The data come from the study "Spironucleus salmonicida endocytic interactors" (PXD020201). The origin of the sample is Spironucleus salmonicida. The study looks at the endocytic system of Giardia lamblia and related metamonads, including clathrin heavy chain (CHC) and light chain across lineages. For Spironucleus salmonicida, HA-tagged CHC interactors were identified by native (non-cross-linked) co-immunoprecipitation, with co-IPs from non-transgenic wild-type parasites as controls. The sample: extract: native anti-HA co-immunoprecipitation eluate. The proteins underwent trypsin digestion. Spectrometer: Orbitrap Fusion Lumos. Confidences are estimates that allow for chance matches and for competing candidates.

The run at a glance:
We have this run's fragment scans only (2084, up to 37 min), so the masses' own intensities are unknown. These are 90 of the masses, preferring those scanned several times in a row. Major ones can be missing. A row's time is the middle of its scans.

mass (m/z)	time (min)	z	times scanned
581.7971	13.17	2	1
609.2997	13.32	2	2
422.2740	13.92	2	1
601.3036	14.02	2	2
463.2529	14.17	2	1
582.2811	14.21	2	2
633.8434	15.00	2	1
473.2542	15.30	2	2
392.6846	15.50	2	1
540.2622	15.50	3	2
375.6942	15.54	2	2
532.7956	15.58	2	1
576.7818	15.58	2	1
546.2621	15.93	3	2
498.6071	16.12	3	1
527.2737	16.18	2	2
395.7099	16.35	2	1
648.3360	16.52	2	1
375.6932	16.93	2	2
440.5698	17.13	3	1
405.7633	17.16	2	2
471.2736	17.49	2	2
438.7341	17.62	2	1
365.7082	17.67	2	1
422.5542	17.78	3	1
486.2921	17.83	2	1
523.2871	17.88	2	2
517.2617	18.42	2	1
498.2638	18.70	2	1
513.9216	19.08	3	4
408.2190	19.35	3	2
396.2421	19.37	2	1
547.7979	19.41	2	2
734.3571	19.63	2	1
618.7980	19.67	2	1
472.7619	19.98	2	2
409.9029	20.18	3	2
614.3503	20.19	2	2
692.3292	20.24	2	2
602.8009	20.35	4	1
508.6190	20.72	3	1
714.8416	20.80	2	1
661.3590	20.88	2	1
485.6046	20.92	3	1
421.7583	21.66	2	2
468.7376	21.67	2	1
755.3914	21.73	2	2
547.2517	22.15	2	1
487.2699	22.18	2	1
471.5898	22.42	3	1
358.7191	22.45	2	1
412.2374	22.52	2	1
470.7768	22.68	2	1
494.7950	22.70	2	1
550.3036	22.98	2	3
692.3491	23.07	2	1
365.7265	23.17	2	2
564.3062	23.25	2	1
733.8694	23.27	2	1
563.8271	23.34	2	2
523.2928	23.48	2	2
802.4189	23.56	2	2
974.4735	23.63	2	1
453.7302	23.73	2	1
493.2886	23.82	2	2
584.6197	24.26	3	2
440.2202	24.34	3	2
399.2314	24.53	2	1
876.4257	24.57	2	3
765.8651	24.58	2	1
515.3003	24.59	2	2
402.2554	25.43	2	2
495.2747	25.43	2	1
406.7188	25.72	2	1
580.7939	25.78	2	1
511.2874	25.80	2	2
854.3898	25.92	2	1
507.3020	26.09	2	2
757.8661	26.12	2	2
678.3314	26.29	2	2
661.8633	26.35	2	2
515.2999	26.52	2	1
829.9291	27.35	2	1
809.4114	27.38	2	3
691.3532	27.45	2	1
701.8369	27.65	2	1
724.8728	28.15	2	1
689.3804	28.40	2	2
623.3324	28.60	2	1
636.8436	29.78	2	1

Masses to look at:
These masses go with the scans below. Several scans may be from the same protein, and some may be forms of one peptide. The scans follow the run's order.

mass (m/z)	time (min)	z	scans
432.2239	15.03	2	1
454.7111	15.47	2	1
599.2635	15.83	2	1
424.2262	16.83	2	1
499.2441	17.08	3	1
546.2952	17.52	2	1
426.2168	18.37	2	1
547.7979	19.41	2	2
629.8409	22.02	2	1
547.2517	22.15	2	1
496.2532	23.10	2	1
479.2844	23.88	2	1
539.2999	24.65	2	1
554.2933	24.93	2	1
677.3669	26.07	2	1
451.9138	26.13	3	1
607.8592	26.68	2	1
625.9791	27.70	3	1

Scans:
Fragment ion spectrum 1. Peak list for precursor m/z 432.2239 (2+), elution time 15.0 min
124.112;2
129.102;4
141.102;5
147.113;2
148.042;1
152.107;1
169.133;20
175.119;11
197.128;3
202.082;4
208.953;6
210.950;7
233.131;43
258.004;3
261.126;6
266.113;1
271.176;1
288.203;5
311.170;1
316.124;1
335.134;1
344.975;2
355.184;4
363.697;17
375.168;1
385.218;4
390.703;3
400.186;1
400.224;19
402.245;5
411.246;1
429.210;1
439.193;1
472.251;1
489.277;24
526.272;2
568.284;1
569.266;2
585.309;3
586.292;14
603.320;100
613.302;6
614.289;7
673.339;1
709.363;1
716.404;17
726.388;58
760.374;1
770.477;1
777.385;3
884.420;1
Fragment ions:
175.119	y1 +R
288.203	y2 +I
402.245	y3 +N
489.277	y4 +S
603.320	y5 +N
716.404	y6 +I
261.126	b2 +M[+15.9949]I
375.168	b3 +N
271.176	y2-NH3
385.218	y3-NH3
472.251	y4-NH3
585.309	y5-H2O
586.292	y5-NH3
197.128	b2-CH4SO
311.170	b3-CH4SO
233.131	a2
400.224	precursor-CH4SO++
202.082	internal-NS
316.124	internal-NSN
429.210	internal-INSN
Peptide: M[+15.9949]INSNIR (firm)
Protein: Transglutaminase/protease-like domain-containing protein (SS50377_15023, V6LW09)

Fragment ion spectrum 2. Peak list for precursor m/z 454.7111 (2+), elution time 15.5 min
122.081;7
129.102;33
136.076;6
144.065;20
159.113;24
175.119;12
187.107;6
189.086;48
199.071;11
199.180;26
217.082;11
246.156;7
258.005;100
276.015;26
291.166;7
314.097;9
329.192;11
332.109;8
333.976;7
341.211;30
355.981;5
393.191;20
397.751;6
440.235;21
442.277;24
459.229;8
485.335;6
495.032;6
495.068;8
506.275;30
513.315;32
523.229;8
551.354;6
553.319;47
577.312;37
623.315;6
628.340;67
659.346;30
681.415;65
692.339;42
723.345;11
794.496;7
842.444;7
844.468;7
Fragment ions:
175.119	y1 +R
246.156	y2 +A
393.191	y3 +M[+15.9949]
506.275	y4 +L
577.312	y5 +A
692.339	y6 +D
217.082	b2 +DT
332.109	b3 +D
329.192	y3-CH4SO
442.277	y4-CH4SO
513.315	y5-CH4SO
628.340	y6-CH4SO
199.071	b2-H2O
314.097	b3-H2O
189.086	a2
Peptide: DTDALM[+15.9949]AR (firm)
Protein: Uncharacterized protein (SS50377_13909, V6LMS2)

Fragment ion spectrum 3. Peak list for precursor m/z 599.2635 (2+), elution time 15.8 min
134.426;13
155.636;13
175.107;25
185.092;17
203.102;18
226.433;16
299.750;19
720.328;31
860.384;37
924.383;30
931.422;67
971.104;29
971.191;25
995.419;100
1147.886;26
Fragment ions:
720.328	y6
924.383	y8 +GM[+15.9949]
995.419	y9 +A
203.102	b2 +TT
860.384	y8-CH4SO
931.422	y9-CH4SO
185.092	b2-H2O
175.107	a2
Peptide: TTAGM[+15.9949]NSDWAK (good)
Protein: Transglutaminase/protease-like domain-containing protein (SS50377_15023, V6LW09)

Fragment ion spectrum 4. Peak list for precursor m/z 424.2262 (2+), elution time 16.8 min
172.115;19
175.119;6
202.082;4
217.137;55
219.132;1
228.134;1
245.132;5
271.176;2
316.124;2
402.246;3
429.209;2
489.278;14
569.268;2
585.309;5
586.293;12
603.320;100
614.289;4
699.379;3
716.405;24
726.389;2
Compared with scan 1, this peptide measures about 16.00 Da lighter. Shared peaks include scan 1's y1, y3, y4, y5 and y6. Moved by the same mass: scan 1's b2 to 245.132.
Fragment ions:
175.119	y1 +R
402.246	y3 +NI
489.278	y4 +S
603.320	y5 +N
716.405	y6 +I
245.132	b2 +MI
271.176	y2-NH3
585.309	y5-H2O
586.293	y5-NH3
699.379	y6-NH3
217.137	a2
202.082	internal-NS
228.134	internal-IN
316.124	internal-NSN
429.209	internal-INSN
Peptide: MINSNIR (firm)
Protein: Transglutaminase/protease-like domain-containing protein (SS50377_15023, V6LW09)

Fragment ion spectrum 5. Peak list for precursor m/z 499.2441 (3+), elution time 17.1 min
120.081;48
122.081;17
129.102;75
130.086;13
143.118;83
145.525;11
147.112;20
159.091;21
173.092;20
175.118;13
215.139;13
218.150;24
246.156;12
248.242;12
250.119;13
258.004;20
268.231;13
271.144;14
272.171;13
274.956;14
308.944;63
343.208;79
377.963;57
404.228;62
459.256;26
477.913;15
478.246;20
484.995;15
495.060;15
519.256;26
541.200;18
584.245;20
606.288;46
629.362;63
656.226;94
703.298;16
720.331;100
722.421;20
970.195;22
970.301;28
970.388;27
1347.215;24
Fragment ions:
147.112	y1 +K
218.150	y2 +A
404.228	y3 +W
519.256	y4 +D
606.288	y5 +S
720.331	y6 +N
629.362	b7
129.102	y1-H2O
130.086	y1-NH3
703.298	y6-NH3
143.118	a2
477.913	precursor-CH4SO+++
159.091	imm W
478.246	precursor-CH4SO+++ M+1
Peptide: GIKTTAGM[+15.9949]NSDWAK (firm)
Protein: Transglutaminase/protease-like domain-containing protein (SS50377_15023, V6LW09)

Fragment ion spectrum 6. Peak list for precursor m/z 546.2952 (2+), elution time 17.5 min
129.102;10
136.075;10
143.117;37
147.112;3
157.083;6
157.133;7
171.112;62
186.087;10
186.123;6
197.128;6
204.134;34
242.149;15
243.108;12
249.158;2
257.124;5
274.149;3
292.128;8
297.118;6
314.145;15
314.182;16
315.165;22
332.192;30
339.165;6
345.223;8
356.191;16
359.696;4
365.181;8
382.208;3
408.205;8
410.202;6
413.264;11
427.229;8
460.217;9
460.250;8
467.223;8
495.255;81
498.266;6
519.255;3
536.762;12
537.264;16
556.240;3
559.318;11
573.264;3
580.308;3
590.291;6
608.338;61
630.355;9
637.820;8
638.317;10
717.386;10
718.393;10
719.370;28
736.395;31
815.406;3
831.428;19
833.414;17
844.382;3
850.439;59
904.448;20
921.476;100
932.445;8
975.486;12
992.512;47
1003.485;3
Fragment ions:
147.112	y1 +K
204.134	y2 +G
332.192	y3 +Q
495.255	y4 +Y
608.338	y5 +L
736.395	y6 +Q
850.439	y7 +N
921.476	y8 +A
992.512	y9 +A
171.112	b2 +VA
242.149	b3 +A
356.191	b4 +N
129.102	y1-H2O
186.123	y2-H2O
314.182	y3-H2O
315.165	y3-NH3
719.370	y6-NH3
833.414	y7-NH3
904.448	y8-NH3
975.486	y9-NH3
339.165	b4-NH3
467.223	b5-NH3
580.308	b6-NH3
143.117	a2
186.087	internal-AN
243.108	internal-NQ
257.124	internal-AAN
292.128	internal-YQ
314.145	internal-ANQ
427.229	internal-ANQL
519.255	internal-NQLY
136.075	imm Y
Peptide: VAANQLYQGK (firm)
Protein: Transglutaminase/protease-like domain-containing protein (SS50377_15023, V6LW09)
Looks chimeric with: QMNSAVDVAR, charge 2, m/z 545.77; its peaks: y3 345.223, y4 460.250, y5 559.318, y6 630.355, y7 717.386, y8 831.428

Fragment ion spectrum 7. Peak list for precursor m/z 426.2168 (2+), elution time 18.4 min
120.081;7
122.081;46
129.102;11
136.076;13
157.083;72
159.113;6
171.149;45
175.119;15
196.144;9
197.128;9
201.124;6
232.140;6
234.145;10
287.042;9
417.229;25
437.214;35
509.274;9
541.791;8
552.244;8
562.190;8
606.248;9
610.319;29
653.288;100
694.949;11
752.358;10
Fragment ions:
175.119	y1 +R
437.214	y3 +FD
552.244	y4 +D
653.288	y5 +T
752.358	y6 +V
171.149	a2
201.124	internal-VT
120.081	imm F
Peptide: VVTDFDR (firm)
Protein: Branched-chain amino acid aminotransferase (SS50377_19068, V6LKZ7)

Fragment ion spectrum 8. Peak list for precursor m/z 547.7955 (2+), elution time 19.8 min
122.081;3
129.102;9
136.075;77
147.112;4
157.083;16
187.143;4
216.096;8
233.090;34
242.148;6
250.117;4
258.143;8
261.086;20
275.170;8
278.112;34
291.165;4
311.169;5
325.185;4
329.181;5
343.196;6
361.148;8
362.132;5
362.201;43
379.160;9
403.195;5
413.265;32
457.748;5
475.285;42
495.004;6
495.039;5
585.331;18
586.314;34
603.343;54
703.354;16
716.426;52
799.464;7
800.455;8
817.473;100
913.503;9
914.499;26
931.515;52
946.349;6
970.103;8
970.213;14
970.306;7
Fragment ions:
147.112	y1 +K
275.170	y2 +Q
362.201	y3 +S
475.285	y4 +L
603.343	y5 +Q
716.426	y6 +L
817.473	y7 +T
931.515	y8 +N
278.112	b2 +YN
379.160	b3 +T
129.102	y1-H2O
258.143	y2-NH3
585.331	y5-H2O
586.314	y5-NH3
799.464	y7-H2O
913.503	y8-H2O
457.748	y8-NH3++
261.086	b2-NH3
361.148	b3-H2O
362.132	b3-NH3
250.117	a2
216.096	internal-NT
242.148	internal-LQ
311.169	internal-NTL-H2O
325.185	internal-TLQ-H2O
329.181	internal-NTL
343.196	internal-TLQ
136.075	imm Y
Peptide: YNTLQLSQK (firm)
Protein: Transglutaminase/protease-like domain-containing protein (SS50377_15023, V6LW09)

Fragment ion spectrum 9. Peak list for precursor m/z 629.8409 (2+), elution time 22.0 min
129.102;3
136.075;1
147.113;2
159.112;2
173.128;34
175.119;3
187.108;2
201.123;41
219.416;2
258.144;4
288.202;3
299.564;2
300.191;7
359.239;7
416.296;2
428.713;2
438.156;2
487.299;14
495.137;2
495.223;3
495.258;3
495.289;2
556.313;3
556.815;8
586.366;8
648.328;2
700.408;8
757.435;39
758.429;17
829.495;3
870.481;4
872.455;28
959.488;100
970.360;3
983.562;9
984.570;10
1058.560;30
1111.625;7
Fragment ions:
175.119	y1 +R
288.202	y2 +I
359.239	y3 +A
487.299	y4 +Q
586.366	y5 +V
700.408	y6 +N
757.435	y7 +G
872.455	y8 +D
959.488	y9 +S
1058.560	y10 +V
201.123	b2 +SL
300.191	b3 +V
173.128	a2
159.112	internal-VS-CO
187.108	internal-VS
Peptide: SLVSDGNVQAIR (firm)
Protein: Uncharacterized protein (SS50377_13909, V6LMS2)

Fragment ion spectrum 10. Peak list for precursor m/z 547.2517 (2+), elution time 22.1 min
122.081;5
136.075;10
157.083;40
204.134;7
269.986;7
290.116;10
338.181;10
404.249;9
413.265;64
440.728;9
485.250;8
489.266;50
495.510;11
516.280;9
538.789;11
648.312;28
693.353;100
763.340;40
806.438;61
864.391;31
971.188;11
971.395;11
Fragment ions:
338.181	y2 +YR
485.250	y3 +F
648.312	y4 +Y
763.340	y5 +D
864.391	y6 +T
136.075	imm Y
Peptide: AGTTDYFYR (firm)
Protein: Uncharacterized protein (SS50377_15573, V6LLE5)

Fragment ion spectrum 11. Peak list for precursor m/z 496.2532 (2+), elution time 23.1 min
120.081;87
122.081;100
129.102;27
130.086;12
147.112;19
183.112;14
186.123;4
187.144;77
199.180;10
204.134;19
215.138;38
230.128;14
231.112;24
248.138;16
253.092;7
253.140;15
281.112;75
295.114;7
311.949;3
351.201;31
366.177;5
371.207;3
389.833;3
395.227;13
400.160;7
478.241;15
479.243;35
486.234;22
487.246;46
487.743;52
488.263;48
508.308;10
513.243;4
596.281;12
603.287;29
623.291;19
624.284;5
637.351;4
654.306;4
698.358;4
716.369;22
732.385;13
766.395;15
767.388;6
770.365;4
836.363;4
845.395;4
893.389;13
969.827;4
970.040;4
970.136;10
Fragment ions:
147.112	y1 +K
204.134	y2 +G
351.201	y3 +F
488.263	y4 +H
603.287	y5 +D
716.369	y6 +L
845.395	b7
129.102	y1-H2O
130.086	y1-NH3
186.123	y2-H2O
698.358	y6-H2O
371.207	b3-H2O
486.234	b4-H2O
623.291	b5-H2O
770.365	b6-H2O
248.138	a2
487.246	precursor-H2O++
487.743	precursor-NH3++
253.092	internal-DH
366.177	internal-LDH
400.160	internal-DHF
513.243	internal-FLDH
120.081	imm F
Peptide: QFLDHFGK (firm)
Protein: Transglutaminase/protease-like domain-containing protein (SS50377_15023, V6LW09)

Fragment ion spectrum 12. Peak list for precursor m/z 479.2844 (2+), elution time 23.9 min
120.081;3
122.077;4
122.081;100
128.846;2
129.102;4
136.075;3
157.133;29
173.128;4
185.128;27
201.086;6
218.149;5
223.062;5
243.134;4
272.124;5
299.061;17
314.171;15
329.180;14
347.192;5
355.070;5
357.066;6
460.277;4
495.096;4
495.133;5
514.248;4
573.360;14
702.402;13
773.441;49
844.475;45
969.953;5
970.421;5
Fragment ions:
218.149	y2 +AK
347.192	y3 +E
460.277	y4 +L
573.360	y5 +L
702.402	y6 +E
773.441	y7 +A
844.475	y8 +A
185.128	b2 +IA
129.102	y1-H2O
329.180	y3-H2O
157.133	a2
201.086	internal-AE
243.134	internal-EL
272.124	internal-AAE
314.171	internal-AEL
Peptide: IAAELLEAK (firm)
Protein: A-type flavoprotein (SS50377_17721, V6LDX8)

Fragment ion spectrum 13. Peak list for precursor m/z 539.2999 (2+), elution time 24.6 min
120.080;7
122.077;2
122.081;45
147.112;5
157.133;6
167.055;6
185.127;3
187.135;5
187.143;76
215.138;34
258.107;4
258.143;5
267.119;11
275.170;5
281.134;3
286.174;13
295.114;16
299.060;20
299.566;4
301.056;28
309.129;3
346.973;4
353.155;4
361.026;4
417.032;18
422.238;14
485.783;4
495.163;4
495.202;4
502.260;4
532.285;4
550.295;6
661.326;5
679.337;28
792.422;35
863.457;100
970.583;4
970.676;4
Fragment ions:
147.112	y1 +K
275.170	y2 +Q
422.238	y3 +F
550.295	y4 +Q
679.337	y5 +E
792.422	y6 +L
863.457	y7 +A
215.138	b2 +TL
286.174	b3 +A
258.143	y2-NH3
532.285	y4-H2O
661.326	y5-H2O
187.143	a2
157.133	internal-LA-CO
185.127	internal-LA
258.107	internal-EQ
120.080	imm F
Peptide: TLALEQFQK (firm)
Protein: Uncharacterized protein (SS50377_13909, V6LMS2)

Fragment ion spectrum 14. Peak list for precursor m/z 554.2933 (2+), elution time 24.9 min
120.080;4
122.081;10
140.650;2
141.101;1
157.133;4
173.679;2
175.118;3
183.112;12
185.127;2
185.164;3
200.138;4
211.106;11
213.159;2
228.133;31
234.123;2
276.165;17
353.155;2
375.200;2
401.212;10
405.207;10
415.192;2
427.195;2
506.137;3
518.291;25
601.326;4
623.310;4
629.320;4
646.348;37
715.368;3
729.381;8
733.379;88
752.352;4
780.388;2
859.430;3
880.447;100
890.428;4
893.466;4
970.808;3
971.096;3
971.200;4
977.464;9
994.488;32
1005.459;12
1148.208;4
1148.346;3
Fragment ions:
175.118	y1 +R
276.165	y2 +T
405.207	y3 +E
518.291	y4 +L
646.348	y5 +Q
733.379	y6 +S
880.447	y7 +F
994.488	y8 +N
228.133	b2 +LN
375.200	b3 +F
629.320	y5-NH3
715.368	y6-H2O
977.464	y8-NH3
211.106	b2-NH3
200.138	a2
120.080	imm F
Peptide: LNFSQLETR (firm)
Protein: Transglutaminase/protease-like domain-containing protein (SS50377_15023, V6LW09)

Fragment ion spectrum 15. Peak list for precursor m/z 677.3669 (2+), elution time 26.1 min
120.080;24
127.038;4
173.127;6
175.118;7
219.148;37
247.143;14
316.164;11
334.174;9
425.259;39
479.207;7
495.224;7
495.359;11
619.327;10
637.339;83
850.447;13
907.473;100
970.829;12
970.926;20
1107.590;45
Fragment ions:
175.118	y1 +R
425.259	y3 +HL
637.339	y5 +PD
850.447	y7 +NV
907.473	y8 +G
1107.590	y10 +SI
247.143	b2 +VF
334.174	b3 +S
619.327	y5-H2O
316.164	b3-H2O
219.148	a2
120.080	imm F
Peptide: VFSIGNVPDHLR (firm)
Protein: Transglutaminase/protease-like domain-containing protein (SS50377_15023, V6LW09)

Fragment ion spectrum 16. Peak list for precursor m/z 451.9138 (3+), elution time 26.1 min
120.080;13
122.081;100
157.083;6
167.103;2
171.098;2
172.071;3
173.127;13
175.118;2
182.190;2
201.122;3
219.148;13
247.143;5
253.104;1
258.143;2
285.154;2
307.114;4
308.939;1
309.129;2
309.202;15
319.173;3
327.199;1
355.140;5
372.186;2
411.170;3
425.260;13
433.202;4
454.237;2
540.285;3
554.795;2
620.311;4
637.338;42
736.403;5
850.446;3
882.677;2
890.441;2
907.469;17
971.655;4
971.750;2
Same neutral mass as scan 15, in a different charge state and at about the same time. The peaks in common include that scan's b2, y1, y3, y5, y7 and y8.
Fragment ions:
175.118	y1 +R
425.260	y3 +HL
540.285	y4 +D
637.338	y5 +P
319.173	y5++
736.403	y6 +V
850.446	y7 +N
907.469	y8 +G
454.237	y8++
247.143	b2 +VF
620.311	y5-NH3
890.441	y8-NH3
219.148	a2
172.071	internal-GN
173.127	internal-SI-CO
201.122	internal-SI
258.143	internal-SIG
285.154	internal-IGN
372.186	internal-SIGN
120.080	imm F
Peptide: VFSIGNVPDHLR (firm)
Protein: Transglutaminase/protease-like domain-containing protein (SS50377_15023, V6LW09)

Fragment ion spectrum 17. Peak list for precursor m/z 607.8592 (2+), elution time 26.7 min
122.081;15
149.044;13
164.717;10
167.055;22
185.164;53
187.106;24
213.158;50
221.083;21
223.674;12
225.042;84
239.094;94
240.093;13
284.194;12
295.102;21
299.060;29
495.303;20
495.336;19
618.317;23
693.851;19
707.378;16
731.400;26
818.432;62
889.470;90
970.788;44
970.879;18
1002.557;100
Fragment ions:
618.317	y6
731.400	y7 +I
818.432	y8 +S
889.470	y9 +A
1002.557	y10 +I
213.158	b2 +IV
185.164	a2
284.194	internal-VIA
Peptide: IVIASIAETAAR (good)
Protein: tRNA (guanine(26)-N(2))-dimethyltransferase (SS50377_18642, V6LC49)

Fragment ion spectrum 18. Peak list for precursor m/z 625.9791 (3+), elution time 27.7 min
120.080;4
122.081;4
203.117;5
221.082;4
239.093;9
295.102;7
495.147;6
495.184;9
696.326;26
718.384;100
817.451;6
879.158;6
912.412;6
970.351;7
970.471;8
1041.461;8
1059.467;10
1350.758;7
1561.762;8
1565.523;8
Fragment ions:
718.384	y6
817.451	y7 +V
696.326	b7
1059.467	b10 +FSE
912.412	b9-H2O
1041.461	b10-H2O
120.080	imm F
Peptide: IHTGSAEFSEVPAVFER (tentative)
Protein: Calponin homology (CH) domain and Ras family domain-containing protein (SS50377_19199, V6LB55), if the peptide is right

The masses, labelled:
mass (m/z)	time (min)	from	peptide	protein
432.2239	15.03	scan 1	M[+15.9949]INSNIR	Transglutaminase/protease-like domain-containing protein (V6LW09)
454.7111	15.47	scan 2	DTDALM[+15.9949]AR	Uncharacterized protein (V6LMS2)
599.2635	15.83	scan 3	TTAGM[+15.9949]NSDWAK	Transglutaminase/protease-like domain-containing protein (V6LW09)
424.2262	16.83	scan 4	MINSNIR	Transglutaminase/protease-like domain-containing protein (V6LW09)
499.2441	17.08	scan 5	GIKTTAGM[+15.9949]NSDWAK	Transglutaminase/protease-like domain-containing protein (V6LW09)
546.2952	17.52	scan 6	VAANQLYQGK	Transglutaminase/protease-like domain-containing protein (V6LW09)
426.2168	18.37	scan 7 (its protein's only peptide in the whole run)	VVTDFDR	Branched-chain amino acid aminotransferase (V6LKZ7) (rests on one peptide)
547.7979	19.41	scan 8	YNTLQLSQK	Transglutaminase/protease-like domain-containing protein (V6LW09)
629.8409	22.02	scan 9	SLVSDGNVQAIR	Uncharacterized protein (V6LMS2)
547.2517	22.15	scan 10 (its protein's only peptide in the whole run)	AGTTDYFYR	Uncharacterized protein (V6LLE5) (rests on one peptide)
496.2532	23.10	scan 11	QFLDHFGK	Transglutaminase/protease-like domain-containing protein (V6LW09)
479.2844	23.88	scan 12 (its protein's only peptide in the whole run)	IAAELLEAK	A-type flavoprotein (V6LDX8) (rests on one peptide)
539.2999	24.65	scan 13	TLALEQFQK	Uncharacterized protein (V6LMS2)
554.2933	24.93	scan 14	LNFSQLETR	Transglutaminase/protease-like domain-containing protein (V6LW09)
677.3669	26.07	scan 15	VFSIGNVPDHLR	Transglutaminase/protease-like domain-containing protein (V6LW09)
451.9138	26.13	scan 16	VFSIGNVPDHLR	Transglutaminase/protease-like domain-containing protein (V6LW09)
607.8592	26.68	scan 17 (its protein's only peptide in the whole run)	IVIASIAETAAR	tRNA (guanine(26)-N(2))-dimethyltransferase (V6LC49) (rests on one peptide)
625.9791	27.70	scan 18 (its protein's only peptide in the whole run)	IHTGSAEFSEVPAVFER (uncertain)	Calponin homology (CH) domain and Ras family domain-containing protein (V6LB55), if the peptide is right (rests on one peptide)

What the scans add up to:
- Scans 1, 3, 4, 5, 6, 8, 11, 14, 15 and 16: 8 peptides of Transglutaminase/protease-like domain-containing protein (SS50377_15023, V6LW09). These scans cover residues 32-52, 136-149, 293-302, 356-364, 390-396 and 414-421 of its 453 residues.
- Scans 2, 9 and 13: 3 peptides of Uncharacterized protein (SS50377_13909, V6LMS2). These scans cover residues 40-51, 194-202 and 355-362 of its 383 residues.